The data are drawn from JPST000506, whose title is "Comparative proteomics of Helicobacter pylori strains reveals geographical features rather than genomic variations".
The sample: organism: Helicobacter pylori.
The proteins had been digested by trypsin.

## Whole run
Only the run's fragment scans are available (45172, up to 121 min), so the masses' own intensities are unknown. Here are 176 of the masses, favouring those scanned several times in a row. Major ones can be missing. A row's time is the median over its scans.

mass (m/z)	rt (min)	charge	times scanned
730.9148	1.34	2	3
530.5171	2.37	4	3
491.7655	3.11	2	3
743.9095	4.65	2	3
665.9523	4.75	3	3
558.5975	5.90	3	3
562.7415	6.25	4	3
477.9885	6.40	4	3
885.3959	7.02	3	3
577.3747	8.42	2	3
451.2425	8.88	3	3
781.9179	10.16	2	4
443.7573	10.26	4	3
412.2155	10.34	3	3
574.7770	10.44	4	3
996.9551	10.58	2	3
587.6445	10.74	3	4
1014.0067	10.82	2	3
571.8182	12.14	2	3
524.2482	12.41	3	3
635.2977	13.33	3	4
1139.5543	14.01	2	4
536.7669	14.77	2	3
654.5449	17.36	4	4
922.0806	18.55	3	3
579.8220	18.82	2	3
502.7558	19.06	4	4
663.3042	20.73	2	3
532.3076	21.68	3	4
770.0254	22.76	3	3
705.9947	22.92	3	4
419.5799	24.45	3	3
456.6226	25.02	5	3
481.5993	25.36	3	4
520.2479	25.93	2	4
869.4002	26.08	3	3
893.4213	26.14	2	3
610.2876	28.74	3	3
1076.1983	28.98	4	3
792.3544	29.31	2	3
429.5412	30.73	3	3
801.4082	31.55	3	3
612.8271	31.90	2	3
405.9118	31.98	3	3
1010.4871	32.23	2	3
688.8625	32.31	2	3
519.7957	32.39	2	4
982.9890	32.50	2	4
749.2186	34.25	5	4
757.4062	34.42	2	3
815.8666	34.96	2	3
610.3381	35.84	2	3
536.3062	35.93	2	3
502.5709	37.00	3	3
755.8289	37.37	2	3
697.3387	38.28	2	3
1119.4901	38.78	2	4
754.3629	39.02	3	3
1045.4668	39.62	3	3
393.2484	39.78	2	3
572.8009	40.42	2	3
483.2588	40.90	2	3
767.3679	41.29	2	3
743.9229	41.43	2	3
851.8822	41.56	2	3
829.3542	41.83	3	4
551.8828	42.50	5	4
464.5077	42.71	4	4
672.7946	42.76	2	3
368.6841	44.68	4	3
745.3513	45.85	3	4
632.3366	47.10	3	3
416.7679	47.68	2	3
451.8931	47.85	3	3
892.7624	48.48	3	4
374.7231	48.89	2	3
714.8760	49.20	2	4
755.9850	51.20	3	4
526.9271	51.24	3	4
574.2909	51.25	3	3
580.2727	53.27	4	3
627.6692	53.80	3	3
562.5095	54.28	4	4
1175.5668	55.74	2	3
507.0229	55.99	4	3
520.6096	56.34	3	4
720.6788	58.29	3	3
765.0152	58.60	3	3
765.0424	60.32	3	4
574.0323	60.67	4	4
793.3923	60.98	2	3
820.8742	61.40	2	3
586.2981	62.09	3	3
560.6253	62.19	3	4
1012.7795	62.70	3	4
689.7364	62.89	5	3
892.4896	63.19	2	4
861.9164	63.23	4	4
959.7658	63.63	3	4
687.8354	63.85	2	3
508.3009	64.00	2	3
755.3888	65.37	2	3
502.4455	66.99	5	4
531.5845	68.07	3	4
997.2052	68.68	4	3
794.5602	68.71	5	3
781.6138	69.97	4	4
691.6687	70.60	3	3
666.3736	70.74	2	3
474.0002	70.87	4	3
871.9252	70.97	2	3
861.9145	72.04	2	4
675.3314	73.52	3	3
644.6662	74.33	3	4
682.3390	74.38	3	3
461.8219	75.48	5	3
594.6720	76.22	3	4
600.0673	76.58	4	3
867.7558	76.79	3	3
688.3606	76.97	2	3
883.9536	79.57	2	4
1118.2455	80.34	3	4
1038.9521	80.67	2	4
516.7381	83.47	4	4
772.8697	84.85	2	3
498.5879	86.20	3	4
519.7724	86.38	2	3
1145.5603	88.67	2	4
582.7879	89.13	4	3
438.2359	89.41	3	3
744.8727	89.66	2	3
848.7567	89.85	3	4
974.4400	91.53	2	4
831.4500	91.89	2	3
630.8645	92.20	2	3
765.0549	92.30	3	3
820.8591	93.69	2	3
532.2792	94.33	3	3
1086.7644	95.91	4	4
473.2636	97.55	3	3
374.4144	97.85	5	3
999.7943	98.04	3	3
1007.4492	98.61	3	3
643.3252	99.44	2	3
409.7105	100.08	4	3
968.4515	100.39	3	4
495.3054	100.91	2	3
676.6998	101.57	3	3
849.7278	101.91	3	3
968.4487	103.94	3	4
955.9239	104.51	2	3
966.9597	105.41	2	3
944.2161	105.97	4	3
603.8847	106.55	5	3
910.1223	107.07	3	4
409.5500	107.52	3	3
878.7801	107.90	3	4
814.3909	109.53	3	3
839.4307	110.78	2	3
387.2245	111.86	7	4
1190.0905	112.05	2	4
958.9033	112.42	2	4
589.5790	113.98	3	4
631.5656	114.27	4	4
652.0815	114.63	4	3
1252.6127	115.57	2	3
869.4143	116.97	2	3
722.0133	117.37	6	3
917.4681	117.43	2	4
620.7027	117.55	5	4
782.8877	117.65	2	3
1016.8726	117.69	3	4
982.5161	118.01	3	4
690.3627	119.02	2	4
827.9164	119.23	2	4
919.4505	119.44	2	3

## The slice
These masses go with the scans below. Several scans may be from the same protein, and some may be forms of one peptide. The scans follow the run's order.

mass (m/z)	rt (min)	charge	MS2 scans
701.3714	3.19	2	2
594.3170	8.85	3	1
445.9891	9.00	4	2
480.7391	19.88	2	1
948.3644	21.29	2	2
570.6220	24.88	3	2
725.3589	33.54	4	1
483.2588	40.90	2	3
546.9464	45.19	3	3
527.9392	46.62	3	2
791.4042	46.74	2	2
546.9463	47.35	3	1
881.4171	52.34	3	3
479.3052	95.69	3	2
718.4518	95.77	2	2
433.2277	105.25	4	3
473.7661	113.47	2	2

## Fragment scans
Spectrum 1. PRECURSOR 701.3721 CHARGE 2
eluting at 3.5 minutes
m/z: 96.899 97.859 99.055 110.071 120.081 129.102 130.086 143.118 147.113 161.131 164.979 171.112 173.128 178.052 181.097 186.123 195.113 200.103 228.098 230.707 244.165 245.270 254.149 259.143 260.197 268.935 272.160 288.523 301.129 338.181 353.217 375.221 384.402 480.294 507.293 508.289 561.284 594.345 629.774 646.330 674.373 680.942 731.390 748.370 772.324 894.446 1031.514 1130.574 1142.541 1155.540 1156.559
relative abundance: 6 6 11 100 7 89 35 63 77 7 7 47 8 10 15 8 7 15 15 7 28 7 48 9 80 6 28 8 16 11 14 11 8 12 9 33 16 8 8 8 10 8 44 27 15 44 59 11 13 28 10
Potential peptides:
  AVTVHYGLGEDLK [very high]
Protein: tRNA 2-thiocytidine(32) synthetase TtcA (RGC53_07425, A0A0B2EHT0)
Interpreted peaks: imm(H) 110.07, y1-H2O 129.10, y1-NH3 130.09, a2 143.12, y1 147.11, b2 171.11, a3 244.17, b3-H2O 254.15, y2 260.20, b3 272.16, internal HY 301.13, internal TVH 338.18, b4-H2O 353.22, y3 375.22, a5 480.29, b5 508.29, y5 561.28, y6 674.37, y7 731.39, y8 894.45, y9 1031.51, y10 1130.57, b11 1142.54

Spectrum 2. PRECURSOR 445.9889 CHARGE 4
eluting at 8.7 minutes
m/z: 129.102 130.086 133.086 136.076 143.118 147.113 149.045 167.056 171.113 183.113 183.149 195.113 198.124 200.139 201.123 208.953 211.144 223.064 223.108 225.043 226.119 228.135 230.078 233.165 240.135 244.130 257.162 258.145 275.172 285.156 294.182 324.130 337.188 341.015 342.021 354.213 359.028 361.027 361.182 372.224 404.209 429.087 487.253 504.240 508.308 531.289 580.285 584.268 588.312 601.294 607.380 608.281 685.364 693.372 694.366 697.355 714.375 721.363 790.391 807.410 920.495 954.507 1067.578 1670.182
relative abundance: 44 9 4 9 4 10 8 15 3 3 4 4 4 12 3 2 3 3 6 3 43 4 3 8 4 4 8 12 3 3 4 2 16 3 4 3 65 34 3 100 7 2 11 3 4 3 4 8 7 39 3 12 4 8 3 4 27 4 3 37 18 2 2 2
Potential peptides:
  AKGEHGLNIFINDPQK [very high]
Protein: Ubiquinol cytochrome c oxidoreductase, cytochrome c1 subunit (petC, A0JCI3)
Interpreted peaks: y1-H2O 129.10, y1-NH3 130.09, internal GL-CO 143.12, y1 147.11, internal GL 171.11, b2-NH3 183.11, internal PQ-CO 198.12, b2 200.14, internal PQ 226.12, internal LN 228.14, internal ND 230.08, b3-NH3 240.14, y4^2 244.13, b3 257.16, y2-NH3 258.15, y2 275.17, internal GLN 285.16, internal GEH 324.13, y3-H2O 354.21, y3 372.22, b8^2 404.21, y4 487.25, b6 580.29, y5-NH3 584.27, y5 601.29, b7 693.37, y6-NH3 697.36, y6 714.38, b8-NH3 790.39, b8 807.41, b9 920.50

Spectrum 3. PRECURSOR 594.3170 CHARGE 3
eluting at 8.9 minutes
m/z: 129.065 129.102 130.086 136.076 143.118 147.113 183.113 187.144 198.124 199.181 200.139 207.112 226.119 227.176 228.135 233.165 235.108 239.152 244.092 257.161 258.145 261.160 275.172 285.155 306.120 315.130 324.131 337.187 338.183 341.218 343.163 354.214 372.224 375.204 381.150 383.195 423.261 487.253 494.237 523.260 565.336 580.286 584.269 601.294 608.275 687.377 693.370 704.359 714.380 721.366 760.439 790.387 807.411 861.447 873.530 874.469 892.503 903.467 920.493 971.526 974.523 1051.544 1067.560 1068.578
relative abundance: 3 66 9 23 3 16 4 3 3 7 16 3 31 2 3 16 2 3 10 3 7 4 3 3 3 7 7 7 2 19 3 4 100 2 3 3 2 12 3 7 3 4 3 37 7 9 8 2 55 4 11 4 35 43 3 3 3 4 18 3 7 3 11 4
Same neutral mass as scan 2, in a different charge state and at about the same time. Shared peaks include that scan's b8, b9, y1, y2, y3, y4, y5 and y6.
Potential peptides:
  AKGEHGLNIFINDPQK [very high]
Protein: Ubiquinol cytochrome c oxidoreductase, cytochrome c1 subunit (petC, A0JCI3)
Interpreted peaks: y1-H2O 129.10, y1-NH3 130.09, y1 147.11, b2-NH3 183.11, internal PQ-CO 198.12, b2 200.14, internal PQ 226.12, internal LN 228.14, internal IF-CO 233.17, b3-H2O 239.15, b3 257.16, y2-NH3 258.15, internal IF 261.16, y2 275.17, internal GLN 285.16, internal GEH-H2O 306.12, internal GEH 324.13, b7-H2O^2 338.18, internal LNI 341.22, internal IND 343.16, y3-H2O 354.21, y3 372.22, internal NIF 375.20, internal GEHG 381.15, y4 487.25, b5 523.26, b6 580.29, y5-NH3 584.27, y5 601.29, b7 693.37, y6 714.38, b8-NH3 790.39, b8 807.41, y7 861.45, a9 892.50, b9-NH3 903.47, b9 920.49, y8 974.52, b10 1067.56

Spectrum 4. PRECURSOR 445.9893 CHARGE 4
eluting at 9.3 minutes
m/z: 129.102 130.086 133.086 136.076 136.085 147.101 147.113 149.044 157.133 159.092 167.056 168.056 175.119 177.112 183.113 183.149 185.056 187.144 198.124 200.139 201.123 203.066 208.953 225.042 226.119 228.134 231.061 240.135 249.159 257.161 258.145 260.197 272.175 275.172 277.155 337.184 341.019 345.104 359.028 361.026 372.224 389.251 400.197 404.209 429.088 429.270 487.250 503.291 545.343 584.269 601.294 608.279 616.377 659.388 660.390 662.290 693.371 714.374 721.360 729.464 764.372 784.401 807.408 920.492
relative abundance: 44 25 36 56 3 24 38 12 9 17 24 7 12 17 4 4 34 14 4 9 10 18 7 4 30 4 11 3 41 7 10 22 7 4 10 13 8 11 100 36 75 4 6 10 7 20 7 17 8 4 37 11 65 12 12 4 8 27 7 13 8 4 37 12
The same neutral mass as scan 3, at another charge and at about the same time. Shared peaks include that scan's b8, b9, y1, y2, y3, y4, y5 and y6.
Potential peptides:
  AKGEHGLNIFINDPQK [very high]
Protein: Ubiquinol cytochrome c oxidoreductase, cytochrome c1 subunit (petC, A0JCI3)
Interpreted peaks: y1-H2O 129.10, y1-NH3 130.09, y1 147.11, b2-NH3 183.11, b2 200.14, b3-NH3 240.14, b3 257.16, y2-NH3 258.15, y2 275.17, y3 372.22, b8^2 404.21, y4 487.25, y5-NH3 584.27, y5 601.29, b7 693.37, y6 714.37, b8 807.41, b9 920.49

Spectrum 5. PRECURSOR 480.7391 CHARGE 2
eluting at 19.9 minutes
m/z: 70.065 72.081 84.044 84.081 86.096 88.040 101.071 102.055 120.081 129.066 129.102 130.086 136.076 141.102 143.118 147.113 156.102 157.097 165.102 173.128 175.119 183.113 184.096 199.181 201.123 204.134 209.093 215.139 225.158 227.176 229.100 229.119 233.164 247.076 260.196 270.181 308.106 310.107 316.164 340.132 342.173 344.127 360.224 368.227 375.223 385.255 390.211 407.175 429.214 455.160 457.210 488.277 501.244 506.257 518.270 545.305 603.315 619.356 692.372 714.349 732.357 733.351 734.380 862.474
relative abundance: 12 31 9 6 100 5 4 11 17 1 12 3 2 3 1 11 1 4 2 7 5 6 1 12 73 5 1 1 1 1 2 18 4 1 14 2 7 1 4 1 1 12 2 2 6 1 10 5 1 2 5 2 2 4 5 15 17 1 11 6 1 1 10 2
Potential peptides:
  DLEPMDLK [very high]
Protein: Ubiquinol cytochrome c oxidoreductase, cytochrome c1 subunit (petC, A0JCI3)
Interpreted peaks: imm(P) 70.07, imm(E-H2O) 84.04, imm(K-NH3) 84.08, imm(L/I) 86.10, a1 88.04, imm(E) 102.06, y1-H2O 129.10, y1-NH3 130.09, y1 147.11, a2 201.12, internal PM 229.10, b2 229.12, internal MD 247.08, y2 260.20, internal PMD 344.13, y3 375.22, internal PMDL 457.21, y5 603.32, y6-H2O 714.35, y6 732.36

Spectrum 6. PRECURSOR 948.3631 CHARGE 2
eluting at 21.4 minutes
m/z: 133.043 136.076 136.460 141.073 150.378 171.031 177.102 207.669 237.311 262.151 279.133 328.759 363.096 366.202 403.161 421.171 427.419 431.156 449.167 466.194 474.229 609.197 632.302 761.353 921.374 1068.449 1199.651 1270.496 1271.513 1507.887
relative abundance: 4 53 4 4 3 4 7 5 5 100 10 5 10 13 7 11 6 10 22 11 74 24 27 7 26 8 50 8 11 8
Potential peptides:
  QSSYC(cam)SDFC(cam)EGTPDSR [very high]
Protein: Uncharacterized protein (B0X41_03740, A0A2A6VK02)
Interpreted peaks: imm(C(cam)) 133.04, imm(Y) 136.08, y2 262.15, internal C(cam)SD 363.10, b4-NH3 449.17, b4 466.19, y4 474.23, b5-NH3 609.20, y6 632.30, y7 761.35, y8 921.37, y9 1068.45, y11 1270.50

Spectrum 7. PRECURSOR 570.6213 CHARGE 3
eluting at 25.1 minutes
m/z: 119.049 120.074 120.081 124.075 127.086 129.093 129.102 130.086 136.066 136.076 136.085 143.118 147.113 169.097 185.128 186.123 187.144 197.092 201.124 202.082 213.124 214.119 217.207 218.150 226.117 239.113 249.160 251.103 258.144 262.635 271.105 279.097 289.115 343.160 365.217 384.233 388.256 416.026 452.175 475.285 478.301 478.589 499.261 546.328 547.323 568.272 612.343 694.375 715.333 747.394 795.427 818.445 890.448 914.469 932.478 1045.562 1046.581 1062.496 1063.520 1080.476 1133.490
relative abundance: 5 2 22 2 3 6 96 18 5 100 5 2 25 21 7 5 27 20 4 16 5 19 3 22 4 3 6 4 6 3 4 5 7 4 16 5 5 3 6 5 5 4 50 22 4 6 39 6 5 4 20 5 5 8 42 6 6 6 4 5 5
Potential peptides:
  VNSSNYIHTSEIFAK [very high]
Protein: Purine-nucleoside phosphorylase (F7218_02830, A0A7K1NZK8)
Interpreted peaks: imm(F) 120.08, y1-H2O 129.10, y1-NH3 130.09, imm(Y) 136.08, y1 147.11, a2 186.12, b2-NH3 197.09, y2-NH3 201.12, internal NS 202.08, b2 214.12, y2 218.15, internal HT 239.11, internal NSS-H2O 271.11, internal NSS 289.12, y3 365.22, internal SSNY 452.18, y4 478.30, y6 694.38, y7 795.43, y8-H2O 914.47, y8 932.48, y9 1045.56

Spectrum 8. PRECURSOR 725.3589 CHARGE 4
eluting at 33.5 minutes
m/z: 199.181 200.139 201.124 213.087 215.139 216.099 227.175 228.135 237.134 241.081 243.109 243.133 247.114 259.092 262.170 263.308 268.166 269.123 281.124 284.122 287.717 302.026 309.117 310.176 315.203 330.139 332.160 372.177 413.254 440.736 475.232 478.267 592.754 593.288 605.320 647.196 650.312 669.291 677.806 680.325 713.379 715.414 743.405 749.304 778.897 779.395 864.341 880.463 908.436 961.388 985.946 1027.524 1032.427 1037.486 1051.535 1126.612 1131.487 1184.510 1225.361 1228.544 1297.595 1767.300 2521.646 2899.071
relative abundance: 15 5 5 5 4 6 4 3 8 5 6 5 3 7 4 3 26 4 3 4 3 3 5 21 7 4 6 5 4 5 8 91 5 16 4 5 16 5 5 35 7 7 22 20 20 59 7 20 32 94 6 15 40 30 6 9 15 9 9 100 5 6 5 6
Potential peptides:
  VREASSIHFVTSQNIPVAPDC(cam)NC(cam)PAK as its M+1 isotope [very high]
Protein: tRNA 2-thiocytidine(32) synthetase TtcA (RGC53_07425, A0A0B2EHT0)
Interpreted peaks: y2-H2O 200.14, y2-NH3 201.12, internal PD 213.09, internal SQ 216.10, internal NI 228.14, internal QN 243.11, internal PVA 268.17, internal APD 284.12, y3 315.20, internal SQN 330.14, b8^2 440.74, y4 475.23, b11-H2O^2 605.32, internal PDC(cam)NC(cam) 647.20, a7 715.41, b7 743.41, y6 749.30, b14^2 778.90, b14^2 iso1 779.40, y7 864.34, b8 880.46, y8 961.39, b9 1027.52, y9 1032.43, b10 1126.61, y10 1131.49, y11 1228.54

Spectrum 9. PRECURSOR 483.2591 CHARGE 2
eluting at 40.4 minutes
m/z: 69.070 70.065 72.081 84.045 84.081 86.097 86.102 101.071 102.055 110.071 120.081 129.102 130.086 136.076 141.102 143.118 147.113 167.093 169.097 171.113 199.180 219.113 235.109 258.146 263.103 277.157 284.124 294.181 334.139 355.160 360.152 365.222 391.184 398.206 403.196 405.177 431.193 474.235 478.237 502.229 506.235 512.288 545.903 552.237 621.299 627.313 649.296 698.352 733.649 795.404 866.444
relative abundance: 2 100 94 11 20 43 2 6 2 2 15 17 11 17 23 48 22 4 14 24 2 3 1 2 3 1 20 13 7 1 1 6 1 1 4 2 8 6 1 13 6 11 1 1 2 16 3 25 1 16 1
Potential peptides:
  VAPADFAFK [very high]
Protein: Ubiquinol cytochrome c oxidoreductase, cytochrome c1 subunit (petC, A0JCI3)
Interpreted peaks: imm(P) 70.07, imm(V) 72.08, imm(K-NH3) 84.08, imm(F) 120.08, y1-H2O 129.10, y1-NH3 130.09, internal AP-CO 141.10, a2 143.12, y1 147.11, internal AP 169.10, b2 171.11, internal FA 219.11, internal DF-CO 235.11, internal DF 263.10, y2-NH3 277.16, internal PAD 284.12, y2 294.18, internal ADF 334.14, internal APAD 355.16, y3 365.22, y7^2 398.21, internal ADFA 405.18, internal PADF 431.19, internal PADFA 502.23, y4 512.29, y5 627.31, internal PADFAF 649.30, y6 698.35, y7 795.40, y8 866.44

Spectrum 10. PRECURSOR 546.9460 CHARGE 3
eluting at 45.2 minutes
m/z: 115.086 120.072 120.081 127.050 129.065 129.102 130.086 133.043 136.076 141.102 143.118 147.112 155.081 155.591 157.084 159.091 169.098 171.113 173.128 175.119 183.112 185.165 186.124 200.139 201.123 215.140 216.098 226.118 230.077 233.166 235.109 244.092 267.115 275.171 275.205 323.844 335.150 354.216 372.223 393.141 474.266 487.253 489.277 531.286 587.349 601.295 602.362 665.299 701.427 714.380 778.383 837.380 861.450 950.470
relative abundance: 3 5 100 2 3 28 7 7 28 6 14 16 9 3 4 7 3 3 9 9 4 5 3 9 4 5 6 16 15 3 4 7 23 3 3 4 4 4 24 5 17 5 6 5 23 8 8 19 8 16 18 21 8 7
Relative to scan 2, this peptide measures about 142.11 Da lighter. The peaks in common include that scan's y1, y2, y3, y4, y5 and y6. Shifted by that mass: scan 2's b8 to 665.30 (b6 here), b9 to 778.38 (b7 here).
Potential peptides:
  (cam)-GEHGLNIFINDPQK [moderate]
  GE(cam)HGLNIFINDPQK [very low]
Protein: Ubiquinol cytochrome c oxidoreductase, cytochrome c1 subunit (petC, A0JCI3), if the peptide is right
Interpreted peaks under the best match: imm(F) 120.08, y1-H2O 129.10, y1-NH3 130.09, internal GL-CO 143.12, y1 147.11, internal GL 171.11, a2 216.10, internal PQ 226.12, internal ND 230.08, b2 244.09, y2 275.17, y3 372.22, y4 487.25, y5 601.30, b6 665.30, y6 714.38, b7 778.38, y7 861.45

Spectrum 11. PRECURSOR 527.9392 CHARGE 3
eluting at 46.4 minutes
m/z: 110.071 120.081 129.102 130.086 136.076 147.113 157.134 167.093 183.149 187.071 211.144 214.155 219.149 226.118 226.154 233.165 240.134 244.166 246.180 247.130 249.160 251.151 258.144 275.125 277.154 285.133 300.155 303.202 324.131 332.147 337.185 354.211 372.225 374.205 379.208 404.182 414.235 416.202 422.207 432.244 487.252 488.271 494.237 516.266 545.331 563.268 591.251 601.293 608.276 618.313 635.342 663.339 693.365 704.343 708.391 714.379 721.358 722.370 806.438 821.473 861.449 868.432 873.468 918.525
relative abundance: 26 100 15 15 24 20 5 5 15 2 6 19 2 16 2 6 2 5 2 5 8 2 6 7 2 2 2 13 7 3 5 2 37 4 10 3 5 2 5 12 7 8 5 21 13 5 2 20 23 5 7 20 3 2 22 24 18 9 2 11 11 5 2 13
Compared with scan 2, this peptide measures about 199.13 Da lighter. Recurring here: scan 2's y1, y3, y4, y5 and y6. Shifted by that mass: that scan's b7 to 494.24 (b5 here), b8 to 608.28 (b6 here), b9 to 721.36 (b7 here).
Potential peptides:
  GEHGLNIFINDPQK [very high]
Protein: Ubiquinol cytochrome c oxidoreductase, cytochrome c1 subunit (petC, A0JCI3)
Interpreted peaks: imm(H) 110.07, imm(F) 120.08, y1-H2O 129.10, y1-NH3 130.09, y1 147.11, b2 187.07, internal PQ 226.12, y2-NH3 258.14, b3 324.13, y3-H2O 354.21, y3 372.23, y4 487.25, b5 494.24, b6-NH3 591.25, y5 601.29, b6 608.28, a7 693.37, b7-NH3 704.34, y6 714.38, b7 721.36, y7 861.45, b8 868.43

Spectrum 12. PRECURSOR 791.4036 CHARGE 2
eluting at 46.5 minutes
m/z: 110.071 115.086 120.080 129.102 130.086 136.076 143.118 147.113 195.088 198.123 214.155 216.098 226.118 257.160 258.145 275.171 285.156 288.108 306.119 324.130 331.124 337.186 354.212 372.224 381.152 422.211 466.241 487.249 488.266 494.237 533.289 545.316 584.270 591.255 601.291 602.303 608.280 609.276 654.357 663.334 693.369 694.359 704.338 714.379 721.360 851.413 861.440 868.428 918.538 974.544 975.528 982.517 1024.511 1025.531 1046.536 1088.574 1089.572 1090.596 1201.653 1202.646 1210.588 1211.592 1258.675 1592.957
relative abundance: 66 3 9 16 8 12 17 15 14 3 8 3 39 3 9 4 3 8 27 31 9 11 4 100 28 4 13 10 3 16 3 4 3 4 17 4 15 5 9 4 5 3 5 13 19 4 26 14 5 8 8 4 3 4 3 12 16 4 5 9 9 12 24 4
The same neutral mass as scan 11, in a different charge state and at about the same time. The peaks in common include scan 11's b7, b8, y1, y3, y4, y5, y6 and y7.
Potential peptides:
  GEHGLNIFINDPQK [very high]
Protein: Ubiquinol cytochrome c oxidoreductase, cytochrome c1 subunit (petC, A0JCI3)
Interpreted peaks: imm(H) 110.07, imm(F) 120.08, y1-H2O 129.10, y1-NH3 130.09, y1 147.11, internal HG 195.09, internal PQ-CO 198.12, internal PQ 226.12, y2-H2O 257.16, y2-NH3 258.15, y2 275.17, internal GLN 285.16, b3-H2O 306.12, b3 324.13, y3-H2O 354.21, y3 372.22, b4 381.15, internal HGLN 422.21, a5 466.24, y4 487.25, b5 494.24, y5-NH3 584.27, b6-NH3 591.26, y5 601.29, b6 608.28, a7 693.37, b7-NH3 704.34, y6 714.38, b7 721.36, b8-NH3 851.41, y7 861.44, b8 868.43, y8 974.54, y9 1088.57, y9 iso1 1089.57, y10 1201.65, b11 1210.59, b11 iso1 1211.59, y11 1258.68

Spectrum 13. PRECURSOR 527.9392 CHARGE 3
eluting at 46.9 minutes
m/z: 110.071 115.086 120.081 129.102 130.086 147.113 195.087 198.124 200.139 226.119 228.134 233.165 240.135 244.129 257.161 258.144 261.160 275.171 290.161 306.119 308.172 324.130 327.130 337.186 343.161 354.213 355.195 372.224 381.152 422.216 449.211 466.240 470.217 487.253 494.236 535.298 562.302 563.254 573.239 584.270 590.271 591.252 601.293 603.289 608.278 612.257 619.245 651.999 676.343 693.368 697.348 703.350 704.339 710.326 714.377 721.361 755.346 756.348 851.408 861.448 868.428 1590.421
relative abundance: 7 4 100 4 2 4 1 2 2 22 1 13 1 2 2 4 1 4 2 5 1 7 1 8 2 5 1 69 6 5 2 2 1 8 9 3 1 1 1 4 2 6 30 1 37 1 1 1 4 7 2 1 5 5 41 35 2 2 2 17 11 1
The same precursor as scan 11. Recurring here: that scan's b7, b8, y1, y3, y4, y5, y6 and y7.
Potential peptides:
  GEHGLNIFINDPQK [very high]
Protein: Ubiquinol cytochrome c oxidoreductase, cytochrome c1 subunit (petC, A0JCI3)
Interpreted peaks: imm(H) 110.07, imm(F) 120.08, y1-H2O 129.10, y1-NH3 130.09, y1 147.11, internal HG 195.09, internal PQ-CO 198.12, internal LN-CO 200.14, internal PQ 226.12, internal LN 228.13, internal IF-CO 233.17, y4^2 244.13, y2-H2O 257.16, y2-NH3 258.14, internal IF 261.16, y2 275.17, b3-H2O 306.12, internal HGL 308.17, b3 324.13, internal NDP 327.13, internal IND 343.16, y3-H2O 354.21, y3-NH3 355.20, y3 372.22, b4 381.15, internal HGLN 422.22, a5 466.24, y4 487.25, b5 494.24, y5-NH3 584.27, b6-H2O 590.27, b6-NH3 591.25, y5 601.29, b6 608.28, a7 693.37, y6-NH3 697.35, b7-H2O 703.35, b7-NH3 704.34, y6 714.38, b7 721.36, b8-NH3 851.41, y7 861.45, b8 868.43

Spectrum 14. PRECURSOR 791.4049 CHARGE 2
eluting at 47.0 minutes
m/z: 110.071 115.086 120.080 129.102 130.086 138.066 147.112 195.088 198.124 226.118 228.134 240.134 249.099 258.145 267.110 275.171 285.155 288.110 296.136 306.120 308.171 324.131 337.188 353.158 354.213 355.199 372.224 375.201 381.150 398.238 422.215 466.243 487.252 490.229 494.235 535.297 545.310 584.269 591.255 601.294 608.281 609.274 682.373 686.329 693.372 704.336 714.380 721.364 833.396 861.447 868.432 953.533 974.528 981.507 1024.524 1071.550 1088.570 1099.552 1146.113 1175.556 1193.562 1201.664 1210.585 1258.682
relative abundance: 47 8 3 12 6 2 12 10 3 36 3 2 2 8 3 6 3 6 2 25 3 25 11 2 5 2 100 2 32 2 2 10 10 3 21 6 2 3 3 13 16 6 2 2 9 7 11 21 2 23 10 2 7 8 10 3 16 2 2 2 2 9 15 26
The same neutral mass as scan 11, in a different charge state. Shared peaks include scan 11's b7, b8, y1, y3, y4, y5, y6 and y7.
Potential peptides:
  GEHGLNIFINDPQK [very high]
Protein: Ubiquinol cytochrome c oxidoreductase, cytochrome c1 subunit (petC, A0JCI3)
Interpreted peaks: imm(H) 110.07, imm(F) 120.08, y1-H2O 129.10, y1-NH3 130.09, y1 147.11, internal HG 195.09, internal PQ-CO 198.12, internal PQ 226.12, internal LN 228.13, internal EH-H2O 249.10, y2-NH3 258.15, internal EH 267.11, y2 275.17, internal GLN 285.16, a3 296.14, b3-H2O 306.12, internal HGL 308.17, b3 324.13, a4 353.16, y3-H2O 354.21, y3-NH3 355.20, y3 372.22, internal NIF 375.20, b4 381.15, internal GLNI 398.24, internal HGLN 422.22, a5 466.24, y4 487.25, internal FIND 490.23, b5 494.24, y5-NH3 584.27, b6-NH3 591.26, y5 601.29, b6 608.28, a7 693.37, b7-NH3 704.34, y6 714.38, b7 721.36, y7 861.45, b8 868.43, y8 974.53, b9 981.51, y9-NH3 1071.55, y9 1088.57, b11-NH3 1193.56, y10 1201.66, b11 1210.59, y11 1258.68

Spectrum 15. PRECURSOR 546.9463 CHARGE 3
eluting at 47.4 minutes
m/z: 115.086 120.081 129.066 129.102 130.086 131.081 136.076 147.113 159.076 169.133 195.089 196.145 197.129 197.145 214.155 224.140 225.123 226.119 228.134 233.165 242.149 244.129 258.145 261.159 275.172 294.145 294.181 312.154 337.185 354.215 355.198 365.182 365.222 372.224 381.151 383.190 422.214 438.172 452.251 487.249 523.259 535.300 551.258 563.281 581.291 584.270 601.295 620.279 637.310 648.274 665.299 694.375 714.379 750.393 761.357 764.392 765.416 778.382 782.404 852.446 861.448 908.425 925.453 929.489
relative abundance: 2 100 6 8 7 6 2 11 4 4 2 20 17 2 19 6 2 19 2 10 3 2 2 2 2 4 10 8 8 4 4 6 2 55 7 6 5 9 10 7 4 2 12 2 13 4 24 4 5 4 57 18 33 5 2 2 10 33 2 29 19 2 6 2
Potential peptides:
  (cam)-GEHGLNIFINDPQK [low]
  GEH(cam)GLNIFINDPQK [very low]
  GE(cam)HGLNIFINDPQK [very low]
Protein: Ubiquinol cytochrome c oxidoreductase, cytochrome c1 subunit (petC, A0JCI3), if the peptide is right
Interpreted peaks under the best match: imm(F) 120.08, y1-H2O 129.10, y1-NH3 130.09, y1 147.11, internal HG 195.09, internal PQ 226.12, internal LN 228.13, internal IF-CO 233.17, y4^2 244.13, y2-NH3 258.15, internal IF 261.16, y2 275.17, y3-H2O 354.22, y3-NH3 355.20, y3 372.22, b3 381.15, internal HGLN 422.21, b4 438.17, y4 487.25, a5 523.26, b5 551.26, y5-NH3 584.27, y5 601.30, b6-NH3 648.27, b6 665.30, y6 714.38, a7 750.39, b7-NH3 761.36, b7 778.38, y7 861.45, b8-NH3 908.43, b8 925.45

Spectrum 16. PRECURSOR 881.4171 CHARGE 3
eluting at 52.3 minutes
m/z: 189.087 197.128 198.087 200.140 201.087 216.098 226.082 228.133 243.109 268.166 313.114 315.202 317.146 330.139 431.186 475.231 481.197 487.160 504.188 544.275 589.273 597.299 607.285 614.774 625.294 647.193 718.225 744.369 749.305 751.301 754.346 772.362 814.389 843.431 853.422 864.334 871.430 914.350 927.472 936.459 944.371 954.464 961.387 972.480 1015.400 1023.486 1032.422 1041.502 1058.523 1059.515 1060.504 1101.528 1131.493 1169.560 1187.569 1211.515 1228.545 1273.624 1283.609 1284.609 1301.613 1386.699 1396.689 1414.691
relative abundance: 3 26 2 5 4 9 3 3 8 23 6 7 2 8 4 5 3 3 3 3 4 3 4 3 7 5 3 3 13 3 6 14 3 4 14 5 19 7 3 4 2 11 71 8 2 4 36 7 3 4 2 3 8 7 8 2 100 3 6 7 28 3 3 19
Potential peptides:
  EASSIHFVTSQNIPVAPDC(cam)NC(cam)PAK [very high]
Protein: tRNA 2-thiocytidine(32) synthetase TtcA (RGC53_07425, A0A0B2EHT0)
Interpreted peaks: internal TS 189.09, internal PV 197.13, internal SQ-H2O 198.09, y2-H2O 200.14, b2 201.09, internal SQ 216.10, internal NI 228.13, internal QN 243.11, internal PVA 268.17, y3 315.20, internal TSQ 317.15, internal SQN 330.14, internal TSQN 431.19, y4 475.23, y8^2 481.20, internal PDC(cam)N 487.16, y5 589.27, a6 597.30, b6-H2O 607.29, y11^2 614.77, b6 625.29, internal PDC(cam)NC(cam) 647.19, a7 744.37, y6 749.31, b7-H2O 754.35, b7 772.36, a8 843.43, b8-H2O 853.42, y7 864.33, b8 871.43, b9-H2O 954.46, y8 961.39, b9 972.48, y9-NH3 1015.40, y9 1032.42, b10-H2O 1041.50, b10 1059.52, y10 1131.49, b11-H2O 1169.56, b11 1187.57, y11-NH3 1211.52, y11 1228.55, a12 1273.62, b12-H2O 1283.61, b12-H2O iso1 1284.61, b12 1301.61, a13 1386.70, b13-H2O 1396.69, b13 1414.69

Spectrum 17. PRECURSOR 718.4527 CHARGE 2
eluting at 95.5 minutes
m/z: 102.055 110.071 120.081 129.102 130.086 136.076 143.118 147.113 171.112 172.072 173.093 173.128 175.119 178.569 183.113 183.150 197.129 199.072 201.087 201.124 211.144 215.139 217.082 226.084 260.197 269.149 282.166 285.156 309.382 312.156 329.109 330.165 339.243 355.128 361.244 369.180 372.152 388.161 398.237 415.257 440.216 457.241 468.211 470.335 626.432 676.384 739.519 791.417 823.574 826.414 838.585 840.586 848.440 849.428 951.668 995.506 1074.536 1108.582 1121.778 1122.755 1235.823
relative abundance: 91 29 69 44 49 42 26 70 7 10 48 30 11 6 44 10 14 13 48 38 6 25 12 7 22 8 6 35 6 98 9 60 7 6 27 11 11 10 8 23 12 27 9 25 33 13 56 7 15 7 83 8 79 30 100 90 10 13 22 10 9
Potential peptides:
  AENGLLVIRPLIK [very high]
Protein: tRNA 2-thiocytidine(32) synthetase TtcA (RGC53_07425, A0A0B2EHT0)
Interpreted peaks: imm(E) 102.06, y1-H2O 129.10, y1-NH3 130.09, y1 147.11, a2 173.09, b2 201.09, y2 260.20, internal NGL 285.16, b4-NH3 355.13, b4 372.15, internal NGLL 398.24, b5-NH3 468.21, y4 470.34, y5 626.43, y6 739.52, y7 838.59, y8 951.67, y10 1121.78, y11 1235.82
Looks chimeric with: LSEIFGDSVETLK (2+, m/z 719.38): b2 201.12, b3 330.17, y3 361.24, y6 676.38, y7 791.42, y8 848.44, y9 995.51, y10 1108.58

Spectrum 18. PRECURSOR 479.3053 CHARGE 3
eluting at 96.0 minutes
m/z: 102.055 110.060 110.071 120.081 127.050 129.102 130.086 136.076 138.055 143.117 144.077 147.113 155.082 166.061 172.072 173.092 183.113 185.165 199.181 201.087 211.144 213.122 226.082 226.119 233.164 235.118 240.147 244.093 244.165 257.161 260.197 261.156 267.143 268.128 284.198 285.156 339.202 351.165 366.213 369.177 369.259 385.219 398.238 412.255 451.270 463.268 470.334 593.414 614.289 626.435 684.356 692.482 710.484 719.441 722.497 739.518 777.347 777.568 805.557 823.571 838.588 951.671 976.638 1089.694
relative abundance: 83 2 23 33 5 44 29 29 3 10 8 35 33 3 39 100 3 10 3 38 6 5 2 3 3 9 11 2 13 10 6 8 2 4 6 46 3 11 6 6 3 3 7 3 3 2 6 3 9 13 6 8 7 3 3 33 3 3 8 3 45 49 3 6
Same neutral mass as scan 17, in a different charge state and at about the same time. Shared peaks include scan 17's b2, y1, y2, y4, y5, y6, y7 and y8.
Potential peptides:
  AENGLLVIRPLIK [very high]
Protein: tRNA 2-thiocytidine(32) synthetase TtcA (RGC53_07425, A0A0B2EHT0)
Interpreted peaks: imm(E) 102.06, y1-H2O 129.10, y1-NH3 130.09, y1 147.11, a2 173.09, b2 201.09, y2 260.20, internal GLL 284.20, internal NGL 285.16, internal VIR 369.26, internal NGLL 398.24, y4 470.33, y5 626.44, y6-NH3 722.50, y6 739.52, y7 838.59, y8 951.67

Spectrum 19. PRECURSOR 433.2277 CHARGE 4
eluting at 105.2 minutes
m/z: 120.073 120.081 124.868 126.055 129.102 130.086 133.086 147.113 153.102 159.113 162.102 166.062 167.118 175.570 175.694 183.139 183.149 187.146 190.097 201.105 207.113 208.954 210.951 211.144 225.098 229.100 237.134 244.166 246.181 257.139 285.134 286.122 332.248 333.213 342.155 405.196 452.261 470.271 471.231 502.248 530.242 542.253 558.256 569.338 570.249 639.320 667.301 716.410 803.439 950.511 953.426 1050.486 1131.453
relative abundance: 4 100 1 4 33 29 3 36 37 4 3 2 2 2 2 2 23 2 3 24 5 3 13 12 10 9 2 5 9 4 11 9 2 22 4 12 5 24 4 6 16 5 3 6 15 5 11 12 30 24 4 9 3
Potential peptides:
  IPPMGFHFSFVHSVK [very high]
Protein: Uncharacterized protein (B0X41_03740, A0A2A6VK02)
Interpreted peaks: imm(F) 120.08, y1-H2O 129.10, y1-NH3 130.09, y1 147.11, a2 183.15, internal PM-CO 201.11, b2 211.14, internal HS 225.10, internal PM 229.10, internal VH 237.13, y2 246.18, internal FH-CO 257.14, internal FH 285.13, internal PMG 286.12, y3 333.21, internal GFH 342.16, y4-H2O 452.26, y4 470.27, internal SFVH 471.23, internal PPMGF 530.24, y5 569.34, internal PMGFH 570.25, internal PPMGFH 667.30, y6 716.41, y7 803.44, y8 950.51

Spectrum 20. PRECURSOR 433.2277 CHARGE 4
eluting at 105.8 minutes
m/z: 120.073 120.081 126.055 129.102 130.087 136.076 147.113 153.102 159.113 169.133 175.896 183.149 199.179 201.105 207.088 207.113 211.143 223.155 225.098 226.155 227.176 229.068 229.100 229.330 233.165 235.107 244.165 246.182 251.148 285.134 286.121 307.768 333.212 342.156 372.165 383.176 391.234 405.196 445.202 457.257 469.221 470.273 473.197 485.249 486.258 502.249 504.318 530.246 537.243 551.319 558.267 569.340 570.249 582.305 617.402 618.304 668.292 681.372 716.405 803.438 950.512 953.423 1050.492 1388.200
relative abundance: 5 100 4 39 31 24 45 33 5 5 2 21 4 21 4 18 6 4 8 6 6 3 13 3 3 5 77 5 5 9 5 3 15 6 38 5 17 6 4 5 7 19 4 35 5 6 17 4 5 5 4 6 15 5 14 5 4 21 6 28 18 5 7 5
The same precursor as scan 19. Recurring here: that scan's y1, y2, y3, y4, y5, y6, y7 and y8.
Potential peptides:
  IPPMGFHFSFVHSVK [very high]
Protein: Uncharacterized protein (B0X41_03740, A0A2A6VK02)
Interpreted peaks: imm(F) 120.08, y1-H2O 129.10, y1-NH3 130.09, y1 147.11, a2 183.15, b2 211.14, y2 246.18, internal PMG 286.12, y3 333.21, internal GFH 342.16, internal PPMG 383.18, y4 470.27, internal MGFH 473.20, internal PPMGF 530.25, y5 569.34, internal PMGFH 570.25, y6 716.41, y7 803.44, y8 950.51
Looks chimeric with: YAHIPVILFPK (3+, m/z 433.26): b2 235.11, y2 244.17, b3 372.17, y3 391.23, b4 485.25, y4 504.32, b5 582.31, y5 617.40, b6 681.37

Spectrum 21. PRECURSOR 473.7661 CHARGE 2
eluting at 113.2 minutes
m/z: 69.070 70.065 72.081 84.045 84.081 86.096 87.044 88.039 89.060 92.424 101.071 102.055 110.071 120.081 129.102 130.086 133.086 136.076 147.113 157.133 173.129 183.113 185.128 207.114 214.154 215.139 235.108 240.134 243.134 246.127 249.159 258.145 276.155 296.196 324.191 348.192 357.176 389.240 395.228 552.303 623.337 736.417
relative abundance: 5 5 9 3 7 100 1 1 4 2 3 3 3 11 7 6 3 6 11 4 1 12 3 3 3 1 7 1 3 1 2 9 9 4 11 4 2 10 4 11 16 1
Potential peptides:
  (pyro)-QVIAYLEK [very high]
Protein: Ubiquinol cytochrome c oxidoreductase, cytochrome c1 subunit (petC, A0JCI3)
Interpreted peaks: imm(V) 72.08, a1 84.05, imm(K-NH3) 84.08, imm(L/I) 86.10, imm(Q) 101.07, imm(E) 102.06, y1-H2O 129.10, y1-NH3 130.09, imm(Y) 136.08, y1 147.11, internal IA-CO 157.13, a2 183.11, internal IA 185.13, internal AY-CO 207.11, internal LE-CO 215.14, internal AY 235.11, internal LE 243.13, y2-H2O 258.15, y2 276.16, a3 296.20, b3 324.19, internal IAY 348.19, y3 389.24, b4 395.23, y4 552.30, y5 623.34, y6 736.42

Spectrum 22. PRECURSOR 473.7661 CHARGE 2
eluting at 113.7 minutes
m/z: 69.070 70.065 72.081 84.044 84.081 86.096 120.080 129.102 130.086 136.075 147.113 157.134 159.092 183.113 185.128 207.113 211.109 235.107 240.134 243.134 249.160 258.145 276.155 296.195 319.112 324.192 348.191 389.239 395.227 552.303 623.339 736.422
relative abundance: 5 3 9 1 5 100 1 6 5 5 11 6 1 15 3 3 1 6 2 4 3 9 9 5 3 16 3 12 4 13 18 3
Same precursor as scan 21. The peaks in common include scan 21's b3, b4, y1, y2, y3, y4, y5 and y6.
Potential peptides:
  (pyro)-QVIAYLEK [very high]
Protein: Ubiquinol cytochrome c oxidoreductase, cytochrome c1 subunit (petC, A0JCI3)
Interpreted peaks: imm(V) 72.08, a1 84.04, imm(K-NH3) 84.08, imm(L/I) 86.10, y1-H2O 129.10, y1-NH3 130.09, imm(Y) 136.08, y1 147.11, internal IA-CO 157.13, a2 183.11, internal IA 185.13, internal AY-CO 207.11, b2 211.11, internal AY 235.11, internal LE 243.13, y2-H2O 258.15, y2 276.16, a3 296.20, b3 324.19, internal IAY 348.19, y3 389.24, b4 395.23, y4 552.30, y5 623.34, y6 736.42

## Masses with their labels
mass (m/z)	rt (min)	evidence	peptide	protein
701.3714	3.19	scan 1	AVTVHYGLGEDLK	tRNA 2-thiocytidine(32) synthetase TtcA (A0A0B2EHT0)
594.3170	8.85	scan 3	AKGEHGLNIFINDPQK	petC
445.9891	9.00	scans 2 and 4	AKGEHGLNIFINDPQK	petC
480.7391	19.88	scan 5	DLEPMDLK	petC
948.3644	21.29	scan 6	QSSYC(cam)SDFC(cam)EGTPDSR	Uncharacterized protein (A0A2A6VK02)
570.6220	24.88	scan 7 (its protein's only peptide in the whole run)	VNSSNYIHTSEIFAK	Purine-nucleoside phosphorylase (A0A7K1NZK8) (rests on one peptide)
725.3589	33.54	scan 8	VREASSIHFVTSQNIPVAPDC(cam)NC(cam)PAK as its M+1 isotope	tRNA 2-thiocytidine(32) synthetase TtcA (A0A0B2EHT0)
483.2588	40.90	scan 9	VAPADFAFK	petC
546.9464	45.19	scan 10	(cam)-GEHGLNIFINDPQK (uncertain)	petC, if the peptide is right
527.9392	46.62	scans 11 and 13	GEHGLNIFINDPQK	petC
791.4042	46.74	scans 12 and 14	GEHGLNIFINDPQK	petC
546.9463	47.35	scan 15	(cam)-GEHGLNIFINDPQK (only a guess)	petC, if the peptide is right
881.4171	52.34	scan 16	EASSIHFVTSQNIPVAPDC(cam)NC(cam)PAK	tRNA 2-thiocytidine(32) synthetase TtcA (A0A0B2EHT0)
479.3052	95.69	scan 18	AENGLLVIRPLIK	tRNA 2-thiocytidine(32) synthetase TtcA (A0A0B2EHT0)
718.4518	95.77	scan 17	AENGLLVIRPLIK	tRNA 2-thiocytidine(32) synthetase TtcA (A0A0B2EHT0)
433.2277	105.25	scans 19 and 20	IPPMGFHFSFVHSVK	Uncharacterized protein (A0A2A6VK02)
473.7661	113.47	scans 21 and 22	(pyro)-QVIAYLEK	petC

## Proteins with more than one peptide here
- Scans 1, 8, 16, 17 and 18: 4 peptides of tRNA 2-thiocytidine(32) synthetase TtcA (RGC53_07425, A0A0B2EHT0). These scans cover residues 61-73 and 163-201 of its 253 residues.
- Scans 2, 3, 4, 5, 9, 11, 12, 13, 14, 21 and 22: 5 peptides of Ubiquinol cytochrome c oxidoreductase, cytochrome c1 subunit (petC, A0JCI3). These scans cover residues 33-49, 205-220 and 239-246 of its 285 residues. Scans 10 and 15 may belong here too.
- Scans 6, 19 and 20: 2 peptides of Uncharacterized protein (B0X41_03740, A0A2A6VK02). These scans cover residues 18-48 of its 100 residues.